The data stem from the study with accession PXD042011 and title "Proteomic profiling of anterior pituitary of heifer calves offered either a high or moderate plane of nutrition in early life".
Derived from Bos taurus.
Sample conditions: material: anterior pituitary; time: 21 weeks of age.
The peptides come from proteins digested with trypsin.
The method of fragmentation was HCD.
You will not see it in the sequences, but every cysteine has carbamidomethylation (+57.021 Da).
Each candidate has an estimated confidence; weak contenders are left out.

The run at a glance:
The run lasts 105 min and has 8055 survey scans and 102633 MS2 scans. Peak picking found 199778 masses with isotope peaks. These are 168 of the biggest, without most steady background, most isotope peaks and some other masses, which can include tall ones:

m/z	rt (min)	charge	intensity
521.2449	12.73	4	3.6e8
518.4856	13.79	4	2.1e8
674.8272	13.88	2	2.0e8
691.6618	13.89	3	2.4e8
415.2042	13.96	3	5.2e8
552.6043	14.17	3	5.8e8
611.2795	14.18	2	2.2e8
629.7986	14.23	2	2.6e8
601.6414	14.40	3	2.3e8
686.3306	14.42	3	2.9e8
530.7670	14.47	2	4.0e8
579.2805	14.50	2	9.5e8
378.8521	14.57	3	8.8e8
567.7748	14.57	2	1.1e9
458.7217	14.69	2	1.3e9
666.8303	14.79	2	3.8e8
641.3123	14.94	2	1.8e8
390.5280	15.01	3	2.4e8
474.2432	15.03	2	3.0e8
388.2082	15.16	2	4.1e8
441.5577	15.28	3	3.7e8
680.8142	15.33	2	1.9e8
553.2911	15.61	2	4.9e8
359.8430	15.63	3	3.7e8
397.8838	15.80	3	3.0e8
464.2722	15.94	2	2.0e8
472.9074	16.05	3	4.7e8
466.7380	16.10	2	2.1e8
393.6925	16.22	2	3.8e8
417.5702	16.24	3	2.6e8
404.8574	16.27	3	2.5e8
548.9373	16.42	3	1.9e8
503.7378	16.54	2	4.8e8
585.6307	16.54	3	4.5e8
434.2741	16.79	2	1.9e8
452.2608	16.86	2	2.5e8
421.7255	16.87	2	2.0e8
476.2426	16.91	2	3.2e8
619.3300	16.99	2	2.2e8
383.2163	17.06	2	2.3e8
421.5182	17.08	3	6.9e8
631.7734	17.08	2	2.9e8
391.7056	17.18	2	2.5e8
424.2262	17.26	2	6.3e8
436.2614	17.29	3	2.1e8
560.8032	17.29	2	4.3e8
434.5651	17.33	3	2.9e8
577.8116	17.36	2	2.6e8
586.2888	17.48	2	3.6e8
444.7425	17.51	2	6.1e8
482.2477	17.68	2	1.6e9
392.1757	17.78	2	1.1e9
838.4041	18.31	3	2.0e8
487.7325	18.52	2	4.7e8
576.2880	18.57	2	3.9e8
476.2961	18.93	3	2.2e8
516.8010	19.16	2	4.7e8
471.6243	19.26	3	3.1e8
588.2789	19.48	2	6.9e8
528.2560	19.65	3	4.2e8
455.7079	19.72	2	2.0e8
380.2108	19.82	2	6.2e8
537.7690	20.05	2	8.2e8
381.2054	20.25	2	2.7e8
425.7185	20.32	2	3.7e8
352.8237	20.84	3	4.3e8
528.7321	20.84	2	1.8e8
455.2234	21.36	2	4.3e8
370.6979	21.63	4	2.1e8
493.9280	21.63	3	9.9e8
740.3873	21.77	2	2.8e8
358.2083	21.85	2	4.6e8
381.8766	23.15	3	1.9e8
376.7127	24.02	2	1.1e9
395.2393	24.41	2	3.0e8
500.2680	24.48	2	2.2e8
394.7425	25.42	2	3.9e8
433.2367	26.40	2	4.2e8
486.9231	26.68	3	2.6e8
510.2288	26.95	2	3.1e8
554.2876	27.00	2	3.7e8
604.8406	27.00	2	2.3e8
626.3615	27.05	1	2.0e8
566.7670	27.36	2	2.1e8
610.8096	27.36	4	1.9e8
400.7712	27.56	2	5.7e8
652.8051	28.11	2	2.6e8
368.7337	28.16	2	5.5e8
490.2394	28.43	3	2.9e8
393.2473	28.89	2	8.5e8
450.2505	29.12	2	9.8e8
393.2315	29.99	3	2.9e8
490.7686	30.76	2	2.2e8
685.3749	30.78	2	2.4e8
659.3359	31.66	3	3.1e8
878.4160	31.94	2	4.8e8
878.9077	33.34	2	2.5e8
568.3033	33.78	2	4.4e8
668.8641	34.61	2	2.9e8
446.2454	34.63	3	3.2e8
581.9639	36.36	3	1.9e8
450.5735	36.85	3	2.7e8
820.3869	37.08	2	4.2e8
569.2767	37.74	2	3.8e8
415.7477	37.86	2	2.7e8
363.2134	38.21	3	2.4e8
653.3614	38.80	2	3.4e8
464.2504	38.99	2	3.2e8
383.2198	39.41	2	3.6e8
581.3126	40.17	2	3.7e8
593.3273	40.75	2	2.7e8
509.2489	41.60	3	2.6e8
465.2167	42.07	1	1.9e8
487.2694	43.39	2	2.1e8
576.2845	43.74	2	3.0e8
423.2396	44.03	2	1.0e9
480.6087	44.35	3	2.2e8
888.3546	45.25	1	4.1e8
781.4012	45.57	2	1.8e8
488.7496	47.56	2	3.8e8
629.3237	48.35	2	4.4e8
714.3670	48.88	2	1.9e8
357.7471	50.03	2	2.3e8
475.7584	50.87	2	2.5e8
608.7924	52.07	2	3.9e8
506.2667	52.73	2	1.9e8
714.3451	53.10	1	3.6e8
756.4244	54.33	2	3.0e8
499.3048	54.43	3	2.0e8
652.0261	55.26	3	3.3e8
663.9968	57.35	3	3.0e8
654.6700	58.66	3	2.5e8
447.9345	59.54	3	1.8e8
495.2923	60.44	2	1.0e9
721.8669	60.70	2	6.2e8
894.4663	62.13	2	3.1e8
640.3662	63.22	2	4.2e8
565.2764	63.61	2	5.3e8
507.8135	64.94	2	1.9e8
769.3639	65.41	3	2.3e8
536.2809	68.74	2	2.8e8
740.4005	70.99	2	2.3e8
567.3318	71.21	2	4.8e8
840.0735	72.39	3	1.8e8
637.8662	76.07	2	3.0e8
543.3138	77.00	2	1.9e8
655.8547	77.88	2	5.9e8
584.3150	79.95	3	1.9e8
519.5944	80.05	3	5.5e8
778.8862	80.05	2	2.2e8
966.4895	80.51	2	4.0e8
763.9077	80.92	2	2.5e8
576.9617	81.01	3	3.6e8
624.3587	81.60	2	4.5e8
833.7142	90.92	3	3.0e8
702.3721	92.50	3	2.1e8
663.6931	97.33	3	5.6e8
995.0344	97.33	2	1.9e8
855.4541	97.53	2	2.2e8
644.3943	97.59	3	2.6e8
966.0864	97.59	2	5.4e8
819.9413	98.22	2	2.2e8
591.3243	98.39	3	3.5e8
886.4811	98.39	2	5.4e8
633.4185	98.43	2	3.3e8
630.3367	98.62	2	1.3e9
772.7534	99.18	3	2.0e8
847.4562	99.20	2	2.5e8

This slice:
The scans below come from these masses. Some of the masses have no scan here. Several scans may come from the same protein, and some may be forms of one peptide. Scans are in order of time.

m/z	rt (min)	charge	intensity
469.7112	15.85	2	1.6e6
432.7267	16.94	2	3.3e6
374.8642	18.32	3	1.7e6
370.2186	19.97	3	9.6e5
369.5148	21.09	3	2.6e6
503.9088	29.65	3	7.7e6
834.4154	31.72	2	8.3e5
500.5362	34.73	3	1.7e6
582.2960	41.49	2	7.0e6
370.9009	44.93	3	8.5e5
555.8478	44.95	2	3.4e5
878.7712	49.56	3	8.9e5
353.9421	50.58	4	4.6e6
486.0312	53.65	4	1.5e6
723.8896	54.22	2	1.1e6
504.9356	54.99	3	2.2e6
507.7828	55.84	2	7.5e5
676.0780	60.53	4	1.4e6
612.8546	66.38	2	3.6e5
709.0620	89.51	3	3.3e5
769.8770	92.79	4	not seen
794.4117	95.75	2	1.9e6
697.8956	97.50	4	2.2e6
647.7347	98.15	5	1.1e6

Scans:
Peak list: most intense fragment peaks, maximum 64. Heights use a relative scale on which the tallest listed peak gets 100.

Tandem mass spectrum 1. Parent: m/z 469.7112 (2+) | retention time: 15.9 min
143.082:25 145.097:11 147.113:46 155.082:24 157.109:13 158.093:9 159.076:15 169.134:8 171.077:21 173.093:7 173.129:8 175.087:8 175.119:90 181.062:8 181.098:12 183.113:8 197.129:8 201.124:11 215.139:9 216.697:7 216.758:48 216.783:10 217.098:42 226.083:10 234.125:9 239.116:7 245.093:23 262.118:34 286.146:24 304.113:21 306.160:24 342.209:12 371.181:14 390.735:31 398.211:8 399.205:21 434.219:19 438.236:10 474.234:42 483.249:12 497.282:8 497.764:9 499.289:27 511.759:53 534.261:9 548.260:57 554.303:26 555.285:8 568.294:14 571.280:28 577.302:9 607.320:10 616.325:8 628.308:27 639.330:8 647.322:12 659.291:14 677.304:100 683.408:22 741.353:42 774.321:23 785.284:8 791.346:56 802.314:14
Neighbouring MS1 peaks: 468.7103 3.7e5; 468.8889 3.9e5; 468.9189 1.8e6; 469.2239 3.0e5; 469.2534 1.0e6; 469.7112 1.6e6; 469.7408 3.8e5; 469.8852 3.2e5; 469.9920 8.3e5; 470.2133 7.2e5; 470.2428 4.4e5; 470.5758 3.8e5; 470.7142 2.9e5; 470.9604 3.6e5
Explained peaks: 157.109: y1-H2O | 158.093: y1-NH3 | 175.119: y1 | 234.125: a2 | 245.093: b2-NH3 | 262.118: b2 | 306.160: y2 | 434.219: y3 | 548.260: y4 | 659.291: y5-H2O | 677.304: y5 | 774.321: y6-NH3 | 791.346: y6
Best candidate: FNENQMR
Probability: 99%
Close rivals: none found
Source protein: 1-acylglycerol-3-phosphate O-acyltransferase 5 (AGPAT5, A0A3S5ZPU2)

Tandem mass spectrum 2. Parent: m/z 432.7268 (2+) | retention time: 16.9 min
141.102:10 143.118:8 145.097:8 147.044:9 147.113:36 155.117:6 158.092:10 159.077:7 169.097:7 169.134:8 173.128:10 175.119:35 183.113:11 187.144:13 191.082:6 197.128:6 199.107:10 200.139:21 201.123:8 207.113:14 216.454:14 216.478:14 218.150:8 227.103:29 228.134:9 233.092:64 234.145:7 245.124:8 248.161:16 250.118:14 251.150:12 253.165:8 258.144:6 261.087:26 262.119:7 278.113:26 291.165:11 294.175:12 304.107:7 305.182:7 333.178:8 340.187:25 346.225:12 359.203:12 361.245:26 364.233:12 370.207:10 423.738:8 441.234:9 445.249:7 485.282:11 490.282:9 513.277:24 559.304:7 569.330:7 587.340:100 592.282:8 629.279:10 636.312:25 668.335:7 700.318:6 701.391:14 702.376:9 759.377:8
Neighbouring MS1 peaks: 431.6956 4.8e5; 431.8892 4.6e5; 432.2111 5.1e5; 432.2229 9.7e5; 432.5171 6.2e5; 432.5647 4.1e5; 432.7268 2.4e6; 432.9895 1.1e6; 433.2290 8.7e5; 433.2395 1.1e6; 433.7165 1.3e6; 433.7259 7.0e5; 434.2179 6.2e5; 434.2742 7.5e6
Explained peaks: 147.113: y1 | 248.161: y2 | 250.118: a2 | 261.087: b2-NH3 | 278.113: b2 | 294.175: y5^2+ | 340.187: int(PEL) | 361.245: y3 | 441.234: int(PELT) | 490.282: y4 | 569.330: y5-H2O | 587.340: y5 | 701.391: y6
Best candidate: YNPELTK
Probability: 99%
Close rivals: none found
Source protein: 1-acylglycerol-3-phosphate O-acyltransferase 5 (AGPAT5, A0A3S5ZPU2)

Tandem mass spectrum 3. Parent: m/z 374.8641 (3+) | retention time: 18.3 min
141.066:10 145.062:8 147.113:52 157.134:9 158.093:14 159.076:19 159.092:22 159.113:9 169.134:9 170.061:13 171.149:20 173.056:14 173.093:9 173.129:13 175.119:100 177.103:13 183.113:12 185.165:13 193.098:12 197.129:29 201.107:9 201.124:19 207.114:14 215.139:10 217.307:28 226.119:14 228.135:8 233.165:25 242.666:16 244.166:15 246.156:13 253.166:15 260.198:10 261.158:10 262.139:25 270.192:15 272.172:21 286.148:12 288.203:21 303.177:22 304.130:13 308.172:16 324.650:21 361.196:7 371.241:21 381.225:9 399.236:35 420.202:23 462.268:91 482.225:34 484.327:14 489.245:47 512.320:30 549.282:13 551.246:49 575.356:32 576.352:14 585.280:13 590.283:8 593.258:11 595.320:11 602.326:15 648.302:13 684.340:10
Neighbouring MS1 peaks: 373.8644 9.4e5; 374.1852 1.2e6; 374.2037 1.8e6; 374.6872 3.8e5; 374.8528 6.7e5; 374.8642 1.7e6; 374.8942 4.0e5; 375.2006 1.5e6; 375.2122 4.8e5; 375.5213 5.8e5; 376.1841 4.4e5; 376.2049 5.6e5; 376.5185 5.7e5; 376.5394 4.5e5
Explained peaks: 147.113: y1 | 253.166: b2-NH3 | 262.139: y2 | 270.192: b2 | 371.241: a3 | 381.225: b3-H2O | 399.236: b3 | 482.225: y4 | 484.327: a4 | 512.320: b4 | 593.258: y5-H2O
Best candidate: LRELEGYDK
Probability: 99%
Close rivals: none found
Source protein: Leucine-rich repeat-containing protein 57 (LRRC57, A0AAF6DM03)

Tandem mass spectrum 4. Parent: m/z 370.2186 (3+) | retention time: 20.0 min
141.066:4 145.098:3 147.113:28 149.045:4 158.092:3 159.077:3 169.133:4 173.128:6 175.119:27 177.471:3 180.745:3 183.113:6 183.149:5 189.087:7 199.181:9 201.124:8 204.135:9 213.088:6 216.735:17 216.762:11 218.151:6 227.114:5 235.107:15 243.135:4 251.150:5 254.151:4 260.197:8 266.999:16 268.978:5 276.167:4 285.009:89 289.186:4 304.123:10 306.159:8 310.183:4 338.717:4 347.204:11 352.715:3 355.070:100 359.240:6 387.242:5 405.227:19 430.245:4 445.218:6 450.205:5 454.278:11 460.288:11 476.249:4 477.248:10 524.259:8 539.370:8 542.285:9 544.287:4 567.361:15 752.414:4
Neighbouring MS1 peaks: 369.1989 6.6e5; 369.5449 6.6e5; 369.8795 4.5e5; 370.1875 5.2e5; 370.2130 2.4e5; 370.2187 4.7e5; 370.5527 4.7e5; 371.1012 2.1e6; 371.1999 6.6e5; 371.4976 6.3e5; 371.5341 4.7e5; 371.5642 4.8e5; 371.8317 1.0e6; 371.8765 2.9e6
Explained peaks: 158.092: y1-NH3 | 175.119: y1 | 227.114: b2-NH3 | 306.159: y2 | 352.715: b6^2+ | 405.227: y3 | 454.278: b4 | 542.285: y4 | 567.361: b5
Best candidate: SRPLLHVMR
Probability: 99%
Close rivals: none found
Source protein: ARFGEF family member 3 (ARFGEF3, E1BPS4)

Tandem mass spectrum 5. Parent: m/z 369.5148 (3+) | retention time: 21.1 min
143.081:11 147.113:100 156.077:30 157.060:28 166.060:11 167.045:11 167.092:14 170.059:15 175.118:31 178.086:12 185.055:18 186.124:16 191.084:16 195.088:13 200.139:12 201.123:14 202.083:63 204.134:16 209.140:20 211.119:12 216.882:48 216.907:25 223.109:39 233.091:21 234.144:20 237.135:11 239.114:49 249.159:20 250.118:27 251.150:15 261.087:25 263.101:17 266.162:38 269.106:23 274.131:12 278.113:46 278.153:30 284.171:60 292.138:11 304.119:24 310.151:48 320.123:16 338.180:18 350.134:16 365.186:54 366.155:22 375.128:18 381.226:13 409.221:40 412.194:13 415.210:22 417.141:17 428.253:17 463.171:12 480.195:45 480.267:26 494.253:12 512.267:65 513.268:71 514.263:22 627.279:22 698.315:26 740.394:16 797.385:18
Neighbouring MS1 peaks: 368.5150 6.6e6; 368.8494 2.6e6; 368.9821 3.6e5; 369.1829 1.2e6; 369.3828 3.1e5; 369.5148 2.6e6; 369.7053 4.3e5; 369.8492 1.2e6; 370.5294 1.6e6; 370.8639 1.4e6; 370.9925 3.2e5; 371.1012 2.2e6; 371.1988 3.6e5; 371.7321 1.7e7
Explained peaks: 147.113: y1 | 278.153: y2 | 292.138: b3-H2O | 310.151: b3 | 338.180: int(THV) | 350.134: int(FDS) | 365.186: y3 | 381.226: a4 | 409.221: b4 | 627.279: y5 | 698.315: y6 | 797.385: y7
Best candidate: ATHVAFDSMK
Probability: 99%
Close rivals: none found
Source protein: 1-acylglycerol-3-phosphate O-acyltransferase 5 (AGPAT5, A0A3S5ZPU2)

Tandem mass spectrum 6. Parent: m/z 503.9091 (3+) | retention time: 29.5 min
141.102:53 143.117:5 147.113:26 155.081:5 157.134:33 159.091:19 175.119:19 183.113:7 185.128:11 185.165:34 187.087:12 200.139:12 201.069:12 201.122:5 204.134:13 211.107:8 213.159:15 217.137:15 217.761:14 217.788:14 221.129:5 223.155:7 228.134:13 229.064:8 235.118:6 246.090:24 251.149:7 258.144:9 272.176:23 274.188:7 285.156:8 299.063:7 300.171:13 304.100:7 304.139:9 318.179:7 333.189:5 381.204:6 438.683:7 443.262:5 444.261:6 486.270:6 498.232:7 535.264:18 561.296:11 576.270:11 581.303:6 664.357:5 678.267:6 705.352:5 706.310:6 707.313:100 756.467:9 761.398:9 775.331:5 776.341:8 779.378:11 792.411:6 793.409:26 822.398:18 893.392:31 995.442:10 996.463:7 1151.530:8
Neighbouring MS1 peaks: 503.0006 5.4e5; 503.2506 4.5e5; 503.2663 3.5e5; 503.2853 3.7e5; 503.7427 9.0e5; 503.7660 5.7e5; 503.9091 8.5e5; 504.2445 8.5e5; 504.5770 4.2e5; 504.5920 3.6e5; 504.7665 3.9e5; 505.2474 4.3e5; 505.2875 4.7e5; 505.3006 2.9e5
Explained peaks: 147.113: y1 | 204.134: y2 | 229.064: b2-NH3 | 246.090: b2 | 318.179: y3 | 498.232: y9^2+ | 576.270: y11^2+ | 995.442: y9 | 1151.530: y11
Best candidate: MNLGVGAYRDDNGK
Probability: 80%
Close rivals: none found
Source protein: Aspartate aminotransferase, mitochondrial (GOT2, P12344), if the peptide is right

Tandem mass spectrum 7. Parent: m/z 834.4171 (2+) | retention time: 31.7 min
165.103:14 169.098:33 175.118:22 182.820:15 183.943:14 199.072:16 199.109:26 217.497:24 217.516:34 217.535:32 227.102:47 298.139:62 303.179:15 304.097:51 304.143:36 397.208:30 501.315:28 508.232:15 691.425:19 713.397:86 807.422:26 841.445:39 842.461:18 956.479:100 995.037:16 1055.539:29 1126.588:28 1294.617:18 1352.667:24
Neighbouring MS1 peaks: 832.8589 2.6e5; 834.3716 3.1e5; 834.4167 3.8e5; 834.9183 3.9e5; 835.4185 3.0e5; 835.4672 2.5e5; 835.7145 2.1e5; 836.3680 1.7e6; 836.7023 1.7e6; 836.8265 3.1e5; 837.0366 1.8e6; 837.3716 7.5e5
Explained peaks: 169.098: b2-H2O | 175.118: y1 | 199.109: int(EP-CO) | 227.102: int(EP) | 298.139: b3-H2O | 303.179: y2 | 397.208: int(PEAV) | 501.315: y4 | 713.397: y6 | 841.445: y7 | 956.479: y8 | 1055.539: y9 | 1126.588: y10 | 1352.667: y12
Best candidate: VSEPEAVDQPDVVQR
Probability: 99%
Close rivals: none found
Source protein: ARFGEF family member 3 (ARFGEF3, E1BPS4)

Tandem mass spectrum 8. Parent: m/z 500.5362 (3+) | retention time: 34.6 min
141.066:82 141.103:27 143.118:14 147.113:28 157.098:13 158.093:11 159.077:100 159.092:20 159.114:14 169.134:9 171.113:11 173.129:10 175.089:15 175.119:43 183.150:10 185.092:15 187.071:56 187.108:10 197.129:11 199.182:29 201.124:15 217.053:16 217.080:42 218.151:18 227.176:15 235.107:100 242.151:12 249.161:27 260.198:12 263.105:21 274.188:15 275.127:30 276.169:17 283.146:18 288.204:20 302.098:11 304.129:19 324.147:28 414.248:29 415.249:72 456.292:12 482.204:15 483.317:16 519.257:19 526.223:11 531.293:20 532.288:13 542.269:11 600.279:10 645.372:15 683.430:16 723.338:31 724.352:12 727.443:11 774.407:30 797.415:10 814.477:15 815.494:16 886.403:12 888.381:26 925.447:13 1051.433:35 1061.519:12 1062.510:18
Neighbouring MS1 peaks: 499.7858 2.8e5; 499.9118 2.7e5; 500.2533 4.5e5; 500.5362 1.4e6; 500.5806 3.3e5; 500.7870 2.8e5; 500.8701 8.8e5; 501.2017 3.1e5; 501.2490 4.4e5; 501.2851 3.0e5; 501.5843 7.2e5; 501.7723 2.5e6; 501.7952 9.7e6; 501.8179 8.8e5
Explained peaks: no ion series assigned
Best candidate: none found

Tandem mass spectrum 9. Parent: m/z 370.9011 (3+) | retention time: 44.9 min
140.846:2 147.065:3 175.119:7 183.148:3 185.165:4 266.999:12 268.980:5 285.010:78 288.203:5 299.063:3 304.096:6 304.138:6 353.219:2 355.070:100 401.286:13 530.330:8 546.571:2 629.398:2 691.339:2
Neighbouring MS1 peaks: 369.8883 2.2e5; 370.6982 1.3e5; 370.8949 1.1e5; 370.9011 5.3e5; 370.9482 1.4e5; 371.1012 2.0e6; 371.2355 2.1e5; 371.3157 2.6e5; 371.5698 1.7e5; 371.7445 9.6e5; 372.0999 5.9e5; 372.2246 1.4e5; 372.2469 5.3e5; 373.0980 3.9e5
Explained peaks: 175.119: y1 | 183.148: a2 | 288.203: y2 | 401.286: y3 | 629.398: y5
Best candidate: LPTVALDLLR
Probability: 90%
Close rivals: none found
Source protein: MYB binding protein 1a (MYBBP1A, E1BKX3)

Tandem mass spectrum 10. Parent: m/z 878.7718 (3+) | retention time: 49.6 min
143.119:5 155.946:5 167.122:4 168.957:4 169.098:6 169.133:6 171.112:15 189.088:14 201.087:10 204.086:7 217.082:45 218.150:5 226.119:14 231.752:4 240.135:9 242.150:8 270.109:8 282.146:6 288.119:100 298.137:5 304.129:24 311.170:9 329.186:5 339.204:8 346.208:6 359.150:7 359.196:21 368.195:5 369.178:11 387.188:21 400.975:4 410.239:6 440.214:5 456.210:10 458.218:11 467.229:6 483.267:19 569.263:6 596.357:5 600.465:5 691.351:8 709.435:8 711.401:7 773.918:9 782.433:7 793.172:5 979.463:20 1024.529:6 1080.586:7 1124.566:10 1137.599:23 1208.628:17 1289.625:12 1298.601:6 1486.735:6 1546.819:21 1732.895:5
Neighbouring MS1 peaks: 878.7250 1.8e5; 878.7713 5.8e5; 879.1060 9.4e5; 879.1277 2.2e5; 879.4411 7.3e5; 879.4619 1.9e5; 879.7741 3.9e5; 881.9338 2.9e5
Explained peaks: 143.119: int(AV-CO) | 171.112: int(AV) | 189.088: a2 | 201.087: int(EA) | 217.082: b2 | 218.150: y2 | 226.119: int(PQ) | 242.150: int(QL) | 270.109: b3-H2O | 288.119: b3 | 329.186: y3-NH3 | 339.204: int(PQL) | 346.208: y3 | 369.178: b4-H2O | 387.188: b4 | 410.239: int(PQLA) | 440.214: b5-H2O | 483.267: y4 | 596.357: y5 | 709.435: y6 | 773.918: y14^2+ | 1024.529: y19^2+ | 1080.586: y9 | 1124.566: y21^2+ | 1137.599: y10 | 1208.628: y11 | 1546.819: y14 | 1732.895: y16
Best candidate: SEAVAESVEGEPQLAGNQELLHQAK
Probability: 99%
Close rivals: none found
Source protein: Synapse-associated protein 1 (SYAP1, G5E547)

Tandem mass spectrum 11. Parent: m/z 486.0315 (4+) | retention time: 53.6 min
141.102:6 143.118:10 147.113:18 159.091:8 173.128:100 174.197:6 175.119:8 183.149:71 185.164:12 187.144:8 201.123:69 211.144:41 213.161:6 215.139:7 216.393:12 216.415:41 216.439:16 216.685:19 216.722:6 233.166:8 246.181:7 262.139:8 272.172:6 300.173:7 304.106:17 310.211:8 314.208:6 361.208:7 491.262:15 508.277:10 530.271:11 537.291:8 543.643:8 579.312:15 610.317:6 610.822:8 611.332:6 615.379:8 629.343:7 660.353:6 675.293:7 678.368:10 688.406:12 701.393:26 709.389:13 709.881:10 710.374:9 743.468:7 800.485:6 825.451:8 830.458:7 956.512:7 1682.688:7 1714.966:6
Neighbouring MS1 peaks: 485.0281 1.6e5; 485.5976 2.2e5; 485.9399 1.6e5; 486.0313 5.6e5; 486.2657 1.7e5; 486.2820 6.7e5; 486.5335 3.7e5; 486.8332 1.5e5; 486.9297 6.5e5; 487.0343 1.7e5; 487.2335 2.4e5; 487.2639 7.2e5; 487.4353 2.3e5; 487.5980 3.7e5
Explained peaks: 173.128: a2 | 175.119: y1 | 201.123: b2 | 272.172: y2 | 310.211: int(PIV) | 314.208: b3 | 610.317: y10^2+ | 610.822: y10^2+ isotope | 709.389: y12^2+
Best candidate: SLLPIVVEHVTSHTRPR
Probability: 90%
Close rivals: none found
Source protein: MYB binding protein 1a (MYBBP1A, E1BKX3)

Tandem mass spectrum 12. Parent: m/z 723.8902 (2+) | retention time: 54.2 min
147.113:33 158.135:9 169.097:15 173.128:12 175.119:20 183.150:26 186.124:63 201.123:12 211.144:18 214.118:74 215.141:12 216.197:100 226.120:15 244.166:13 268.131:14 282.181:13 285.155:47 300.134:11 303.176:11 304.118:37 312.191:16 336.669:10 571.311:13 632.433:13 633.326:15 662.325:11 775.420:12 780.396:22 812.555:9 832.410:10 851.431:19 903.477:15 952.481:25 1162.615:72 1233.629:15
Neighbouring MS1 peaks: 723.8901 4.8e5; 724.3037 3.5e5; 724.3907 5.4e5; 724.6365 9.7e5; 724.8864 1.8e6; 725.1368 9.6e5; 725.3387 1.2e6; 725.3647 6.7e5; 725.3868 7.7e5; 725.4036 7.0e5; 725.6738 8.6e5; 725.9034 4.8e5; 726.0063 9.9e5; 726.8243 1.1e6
Explained peaks: 169.097: int(AP) | 175.119: y1 | 183.150: int(PL-CO) | 186.124: a2 | 211.144: int(PL) | 214.118: b2 | 268.131: b3-NH3 | 282.181: int(APL) | 285.155: b3 | 303.176: y2 | 312.191: int(PLT) | 633.326: y5 | 780.396: y6 | 851.431: y7 | 952.481: y8 | 1162.615: y10
Best candidate: NVAPLTAFTTQQR
Probability: 99%
Close rivals: none found
Source protein: MYB binding protein 1a (MYBBP1A, E1BKX3)

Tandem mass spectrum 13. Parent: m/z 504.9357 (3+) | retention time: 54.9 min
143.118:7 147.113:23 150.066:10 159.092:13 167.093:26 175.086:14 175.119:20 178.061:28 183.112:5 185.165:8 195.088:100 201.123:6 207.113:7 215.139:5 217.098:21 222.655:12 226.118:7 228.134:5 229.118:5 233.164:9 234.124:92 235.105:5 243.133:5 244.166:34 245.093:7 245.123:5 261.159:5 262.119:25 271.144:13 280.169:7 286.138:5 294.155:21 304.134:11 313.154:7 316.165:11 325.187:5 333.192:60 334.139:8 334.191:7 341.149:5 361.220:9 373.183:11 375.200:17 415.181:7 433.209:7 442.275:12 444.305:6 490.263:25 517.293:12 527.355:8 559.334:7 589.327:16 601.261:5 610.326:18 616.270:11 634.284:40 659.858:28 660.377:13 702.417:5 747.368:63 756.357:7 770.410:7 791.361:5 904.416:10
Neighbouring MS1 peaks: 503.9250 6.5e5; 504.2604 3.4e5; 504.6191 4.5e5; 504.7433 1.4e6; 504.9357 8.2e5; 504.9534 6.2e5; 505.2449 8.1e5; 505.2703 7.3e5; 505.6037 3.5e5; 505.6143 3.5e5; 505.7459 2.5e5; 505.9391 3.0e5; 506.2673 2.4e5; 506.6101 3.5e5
Explained peaks: 167.093: a2 | 175.119: y1 | 195.088: b2 | 222.655: y3^2+ | 280.169: y4^2+ | 286.138: int(VAD) | 294.155: b3 | 334.139: int(ADF) | 433.209: int(VADF) | 444.305: y3 | 517.293: y8^2+ | 559.334: y4 | 610.326: y10^2+ | 659.858: y11^2+ | 770.410: y6-NH3
Best candidate: GHVADFVLDDLRR
Probability: 99%
Close rivals: none found
Source protein: Ketohexokinase (Fructokinase) (KHK, Q0II75)

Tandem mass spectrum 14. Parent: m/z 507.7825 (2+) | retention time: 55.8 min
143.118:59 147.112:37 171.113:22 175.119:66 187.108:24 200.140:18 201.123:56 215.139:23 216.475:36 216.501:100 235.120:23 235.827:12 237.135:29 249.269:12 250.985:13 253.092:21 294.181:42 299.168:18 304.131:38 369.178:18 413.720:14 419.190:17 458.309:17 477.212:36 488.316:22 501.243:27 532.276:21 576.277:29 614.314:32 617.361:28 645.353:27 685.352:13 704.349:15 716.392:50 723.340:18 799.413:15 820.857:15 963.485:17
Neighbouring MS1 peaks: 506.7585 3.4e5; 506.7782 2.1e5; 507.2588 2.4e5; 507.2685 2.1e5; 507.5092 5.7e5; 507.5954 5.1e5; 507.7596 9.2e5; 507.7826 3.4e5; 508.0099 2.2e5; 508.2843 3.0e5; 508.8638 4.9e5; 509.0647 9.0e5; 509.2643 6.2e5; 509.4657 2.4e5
Explained peaks: 143.118: a2 | 171.113: b2 | 175.119: y1 | 299.168: b3 | 413.720: y7-H2O^2+ | 419.190: y3 | 532.276: y4 | 645.353: y5 | 716.392: y6
Best candidate: GLQALLEDR
Probability: 99%
Close rivals: none found
Source protein: Coiled-coil and C2 domain-containing protein 1B (CC2D1B, F1N7R5)

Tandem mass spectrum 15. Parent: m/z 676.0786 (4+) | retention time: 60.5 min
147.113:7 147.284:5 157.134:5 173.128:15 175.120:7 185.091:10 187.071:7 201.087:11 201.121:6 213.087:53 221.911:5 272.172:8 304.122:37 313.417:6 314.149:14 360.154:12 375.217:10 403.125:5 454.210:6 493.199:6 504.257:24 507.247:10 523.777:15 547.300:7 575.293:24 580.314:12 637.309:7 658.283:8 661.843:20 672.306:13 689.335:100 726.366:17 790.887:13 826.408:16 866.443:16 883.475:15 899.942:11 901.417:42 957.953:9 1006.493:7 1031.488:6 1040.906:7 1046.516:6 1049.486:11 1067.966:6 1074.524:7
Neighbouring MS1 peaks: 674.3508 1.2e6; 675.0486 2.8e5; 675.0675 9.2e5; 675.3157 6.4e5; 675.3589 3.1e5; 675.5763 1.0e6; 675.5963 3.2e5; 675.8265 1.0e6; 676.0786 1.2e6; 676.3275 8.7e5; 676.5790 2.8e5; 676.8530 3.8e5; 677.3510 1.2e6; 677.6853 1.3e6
Explained peaks: 175.120: y1 | 185.091: int(PD-CO) | 201.087: int(AE) | 213.087: int(PD) | 272.172: y2 | 360.154: int(PDF) | 375.217: b3 | 504.257: b4 | 523.777: y8^2+ | 547.300: a5 | 575.293: b5 | 580.314: y9^2+ | 661.843: y10^2+ | 672.306: b6-NH3 | 689.335: b6 | 726.366: y11^2+ | 790.887: y12^2+ | 826.408: y13^2+ | 866.443: y7-NH3 | 883.475: y7 | 899.942: y14^2+ | 901.417: b8
Best candidate: RFAEANPDFAEEYLYPEQTRPR selected as M+2
Probability: 99%
Close rivals: none found
Source protein: Lysophosphatidylcholine acyltransferase 1 (LPCAT1, F1MTK4)

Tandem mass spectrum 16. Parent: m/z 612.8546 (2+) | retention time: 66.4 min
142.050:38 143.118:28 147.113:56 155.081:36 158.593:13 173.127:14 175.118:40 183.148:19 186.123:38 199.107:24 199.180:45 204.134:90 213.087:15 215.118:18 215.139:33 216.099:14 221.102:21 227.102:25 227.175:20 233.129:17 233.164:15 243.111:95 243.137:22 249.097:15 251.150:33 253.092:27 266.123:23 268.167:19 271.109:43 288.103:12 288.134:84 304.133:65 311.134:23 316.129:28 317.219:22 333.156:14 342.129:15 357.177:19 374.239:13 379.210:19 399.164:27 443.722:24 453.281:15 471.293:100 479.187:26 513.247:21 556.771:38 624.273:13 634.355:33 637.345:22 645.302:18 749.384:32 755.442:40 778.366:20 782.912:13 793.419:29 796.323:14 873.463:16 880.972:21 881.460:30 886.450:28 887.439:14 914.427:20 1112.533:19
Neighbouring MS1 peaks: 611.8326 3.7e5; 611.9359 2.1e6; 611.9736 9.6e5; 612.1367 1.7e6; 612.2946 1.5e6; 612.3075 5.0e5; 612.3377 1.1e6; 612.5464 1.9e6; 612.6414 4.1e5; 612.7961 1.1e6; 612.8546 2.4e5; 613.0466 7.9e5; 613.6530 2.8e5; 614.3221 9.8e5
Explained peaks: 147.113: y1 | 186.123: y2-H2O | 204.134: y2 | 215.139: a2 | 243.137: b2 | 317.219: y3 | 357.177: b3 | 755.442: y7
Best candidate: IENLPPMIIGK
Probability: 99%
Close rivals: none found
Source protein: Leucine-rich repeat-containing protein 57 (LRRC57, A0AAF6DM03)

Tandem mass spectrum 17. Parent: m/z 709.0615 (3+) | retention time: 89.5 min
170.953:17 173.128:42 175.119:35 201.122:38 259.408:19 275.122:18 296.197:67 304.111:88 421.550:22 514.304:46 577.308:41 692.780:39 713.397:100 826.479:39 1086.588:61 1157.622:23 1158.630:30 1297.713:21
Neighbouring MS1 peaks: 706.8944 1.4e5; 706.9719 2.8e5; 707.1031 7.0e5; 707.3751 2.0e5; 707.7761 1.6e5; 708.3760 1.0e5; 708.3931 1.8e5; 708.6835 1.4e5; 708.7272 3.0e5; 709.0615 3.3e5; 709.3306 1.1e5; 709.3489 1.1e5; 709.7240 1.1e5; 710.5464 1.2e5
Explained peaks: 173.128: a2 | 175.119: y1 | 201.122: b2 | 296.197: b3-H2O | 514.304: y4 | 577.308: int(PGTHLA) | 713.397: y7 | 826.479: y8 | 1086.588: y10 | 1157.622: y11 | 1158.630: y11 isotope | 1297.713: b12
Best candidate: ISLFPGTHLAPYLGAAPLER selected as M+2
Probability: 90%
Close rivals: none found
Source protein: Histone deacetylase (HDAC4, A0A3Q1LWE9)

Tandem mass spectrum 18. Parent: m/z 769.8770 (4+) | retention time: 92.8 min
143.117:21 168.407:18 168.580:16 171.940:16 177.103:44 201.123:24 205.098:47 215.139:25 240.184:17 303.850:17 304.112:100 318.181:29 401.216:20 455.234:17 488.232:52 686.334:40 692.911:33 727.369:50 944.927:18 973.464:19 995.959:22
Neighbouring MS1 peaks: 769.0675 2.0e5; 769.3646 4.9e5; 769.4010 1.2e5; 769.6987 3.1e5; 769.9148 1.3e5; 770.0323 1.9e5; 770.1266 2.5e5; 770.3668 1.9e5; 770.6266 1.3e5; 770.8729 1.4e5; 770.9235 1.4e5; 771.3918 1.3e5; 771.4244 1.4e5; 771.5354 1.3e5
Explained peaks: no ion series assigned
Best candidate: unknown

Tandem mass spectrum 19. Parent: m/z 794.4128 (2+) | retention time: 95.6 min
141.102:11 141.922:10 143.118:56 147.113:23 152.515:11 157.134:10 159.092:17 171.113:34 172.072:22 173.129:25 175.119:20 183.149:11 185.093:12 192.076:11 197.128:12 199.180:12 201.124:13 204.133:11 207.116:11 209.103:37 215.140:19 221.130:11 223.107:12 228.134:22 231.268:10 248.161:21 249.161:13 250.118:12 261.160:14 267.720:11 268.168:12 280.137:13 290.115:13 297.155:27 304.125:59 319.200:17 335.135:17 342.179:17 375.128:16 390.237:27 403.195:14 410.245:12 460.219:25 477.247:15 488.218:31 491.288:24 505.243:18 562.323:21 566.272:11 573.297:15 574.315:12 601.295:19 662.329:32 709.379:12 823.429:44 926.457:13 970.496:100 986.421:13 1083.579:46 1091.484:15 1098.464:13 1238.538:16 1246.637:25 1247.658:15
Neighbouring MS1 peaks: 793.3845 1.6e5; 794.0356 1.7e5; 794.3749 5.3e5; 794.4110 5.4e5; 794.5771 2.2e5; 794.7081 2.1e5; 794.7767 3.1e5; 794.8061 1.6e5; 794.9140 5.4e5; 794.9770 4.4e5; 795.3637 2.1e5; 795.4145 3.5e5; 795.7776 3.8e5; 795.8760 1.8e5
Explained peaks: 143.118: a2 | 147.113: y1 | 171.113: b2 | 172.072: int(GN) | 228.134: b3 | 248.161: y2 | 261.160: int(LF) | 319.200: y3 | 335.135: int(GNY) | 342.179: b4 | 390.237: y4 | 477.247: y9-NH3^2+ | 488.218: b5-NH3 | 491.288: y5 | 505.243: b5 | 562.323: y6 | 601.295: b6-NH3 | 709.379: y7 | 823.429: y8 | 970.496: y9 | 1083.579: y10 | 1246.637: y11
Best candidate: GLGNYLFNFATAATK
Probability: 99%
Close rivals: none found
Source protein: Synapse-associated protein 1 (SYAP1, G5E547)

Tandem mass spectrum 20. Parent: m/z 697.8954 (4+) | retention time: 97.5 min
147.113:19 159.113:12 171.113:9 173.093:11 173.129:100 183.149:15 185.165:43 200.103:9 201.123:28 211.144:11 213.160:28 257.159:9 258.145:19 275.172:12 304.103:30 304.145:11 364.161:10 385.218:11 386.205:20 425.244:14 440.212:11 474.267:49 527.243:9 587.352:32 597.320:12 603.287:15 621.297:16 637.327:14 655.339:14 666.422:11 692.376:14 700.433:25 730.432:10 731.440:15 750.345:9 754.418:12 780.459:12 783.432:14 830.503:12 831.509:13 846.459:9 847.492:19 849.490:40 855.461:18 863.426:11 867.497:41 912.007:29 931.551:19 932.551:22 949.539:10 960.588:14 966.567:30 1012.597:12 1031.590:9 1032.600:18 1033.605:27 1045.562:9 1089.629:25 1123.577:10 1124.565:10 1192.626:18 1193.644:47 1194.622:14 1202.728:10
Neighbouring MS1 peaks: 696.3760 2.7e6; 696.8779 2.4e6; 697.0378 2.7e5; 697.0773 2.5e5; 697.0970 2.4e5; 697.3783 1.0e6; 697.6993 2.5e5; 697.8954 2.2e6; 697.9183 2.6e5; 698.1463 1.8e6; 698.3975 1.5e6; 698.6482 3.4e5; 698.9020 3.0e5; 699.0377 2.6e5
Explained peaks: 147.113: y1 | 171.113: int(LG) | 185.165: a2 | 200.103: int(AQ) | 211.144: b4-NH3^2+ | 213.160: b2 | 257.159: y2-H2O | 258.145: y2-NH3 | 275.172: y2 | 364.161: int(PEH) | 385.218: y3-H2O | 386.205: y3-NH3 | 425.244: b8-H2O^2+ | 440.212: int(PDLN) | 474.267: y4 | 527.243: int(PDLNS) | 587.352: y5 | 666.422: b6 | 700.433: y6 | 780.459: b7 | 783.432: y13^2+ | 846.459: y15-H2O^2+ | 847.492: y7 | 849.490: b8-H2O | 855.461: y15^2+ | 867.497: b8 | 912.007: y16^2+ | 949.539: b9-NH3 | 960.588: y8 | 966.567: b9 | 1089.629: y9 | 1202.728: y10
Best candidate: VLKPDLNSVLGSPEHLELFLLAQQK
Probability: 99%
Close rivals: none found
Source protein: MYB binding protein 1a (MYBBP1A, E1BKX3)

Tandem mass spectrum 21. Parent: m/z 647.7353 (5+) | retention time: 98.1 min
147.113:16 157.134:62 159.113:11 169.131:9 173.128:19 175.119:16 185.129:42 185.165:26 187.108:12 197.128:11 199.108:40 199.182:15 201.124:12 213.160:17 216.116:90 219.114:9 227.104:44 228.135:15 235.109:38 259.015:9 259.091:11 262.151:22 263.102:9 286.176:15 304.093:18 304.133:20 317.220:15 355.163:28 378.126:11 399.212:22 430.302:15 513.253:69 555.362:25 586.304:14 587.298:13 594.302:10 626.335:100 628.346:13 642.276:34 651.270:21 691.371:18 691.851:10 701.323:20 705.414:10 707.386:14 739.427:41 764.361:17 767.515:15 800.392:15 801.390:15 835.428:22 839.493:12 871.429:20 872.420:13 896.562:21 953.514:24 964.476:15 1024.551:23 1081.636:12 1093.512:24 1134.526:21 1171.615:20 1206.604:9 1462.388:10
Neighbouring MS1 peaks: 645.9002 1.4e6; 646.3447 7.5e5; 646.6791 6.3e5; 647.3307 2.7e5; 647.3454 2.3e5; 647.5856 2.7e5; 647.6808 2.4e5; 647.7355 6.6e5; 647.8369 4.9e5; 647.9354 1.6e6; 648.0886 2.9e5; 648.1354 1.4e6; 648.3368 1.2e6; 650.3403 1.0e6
Explained peaks: 157.134: a2 | 175.119: y1 | 185.129: b2 | 262.151: y2 | 355.163: int(PEQ) | 399.212: y3 | 513.253: y4 | 626.335: y5 | 642.276: int(PEQTAD) | 739.427: y6 | 953.514: y8 | 1024.551: y9 | 1171.615: y10
Best candidate: LAPEQTADGRPWTYHLVQFADVLLNHSR
Probability: 90%
Close rivals: none found
Source protein: MYB binding protein 1a (MYBBP1A, E1BKX3)
Another precursor seems to contribute: QRPPDLVDFAVDYFTR (3+), giving 594.302: b5 | 701.323: y5 | 707.386: b6 | 800.392: y6 | 871.429: y7

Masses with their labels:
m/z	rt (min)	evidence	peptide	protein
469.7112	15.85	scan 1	FNENQMR	AGPAT5
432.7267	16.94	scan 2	YNPELTK	AGPAT5
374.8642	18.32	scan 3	LRELEGYDK	LRRC57
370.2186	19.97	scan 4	SRPLLHVMR	ARFGEF3
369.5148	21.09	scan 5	ATHVAFDSMK	AGPAT5
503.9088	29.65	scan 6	MNLGVGAYRDDNGK (uncertain)	GOT2, if the peptide is right
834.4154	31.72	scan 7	VSEPEAVDQPDVVQR	ARFGEF3
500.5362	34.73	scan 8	unknown	-
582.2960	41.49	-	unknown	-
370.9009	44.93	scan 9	LPTVALDLLR	MYBBP1A
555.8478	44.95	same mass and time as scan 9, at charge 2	LPTVALDLLR	MYBBP1A
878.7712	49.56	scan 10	SEAVAESVEGEPQLAGNQELLHQAK	SYAP1
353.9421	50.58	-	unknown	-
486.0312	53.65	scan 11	SLLPIVVEHVTSHTRPR	MYBBP1A
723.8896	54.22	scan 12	NVAPLTAFTTQQR	MYBBP1A
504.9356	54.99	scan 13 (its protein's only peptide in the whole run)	GHVADFVLDDLRR	KHK (rests on one peptide)
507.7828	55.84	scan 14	GLQALLEDR	CC2D1B
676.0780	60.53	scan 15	RFAEANPDFAEEYLYPEQTRPR selected as M+2	LPCAT1
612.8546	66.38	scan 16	IENLPPMIIGK	LRRC57
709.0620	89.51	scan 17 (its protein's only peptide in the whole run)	ISLFPGTHLAPYLGAAPLER selected as M+2	HDAC4 (rests on one peptide)
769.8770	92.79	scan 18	unknown	-
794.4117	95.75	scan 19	GLGNYLFNFATAATK	SYAP1
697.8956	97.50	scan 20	VLKPDLNSVLGSPEHLELFLLAQQK	MYBBP1A
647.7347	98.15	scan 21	LAPEQTADGRPWTYHLVQFADVLLNHSR	MYBBP1A

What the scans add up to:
- Scans 1, 2 and 5: 3 peptides of 1-acylglycerol-3-phosphate O-acyltransferase 5 (AGPAT5, A0A3S5ZPU2). These scans cover residues 147-153, 177-183 and 210-219 of its 397 residues.
- Scans 3 and 16: 2 peptides of Leucine-rich repeat-containing protein 57 (LRRC57, A0AAF6DM03). These scans cover residues 94-104 and 262-270 of its 283 residues.
- Scans 4 and 7: 2 peptides of ARFGEF family member 3 (ARFGEF3, E1BPS4). These scans cover residues 551-565 and 1196-1204 of its 2176 residues.
- Scans 9, 11, 12, 20 and 21: 5 peptides of MYB binding protein 1a (MYBBP1A, E1BKX3). These scans cover residues 204-228, 268-277, 534-574 and 1022-1038 of its 1353 residues.
- Scans 10 and 19: 2 peptides of Synapse-associated protein 1 (SYAP1, G5E547). These scans cover residues 37-76 of its 365 residues.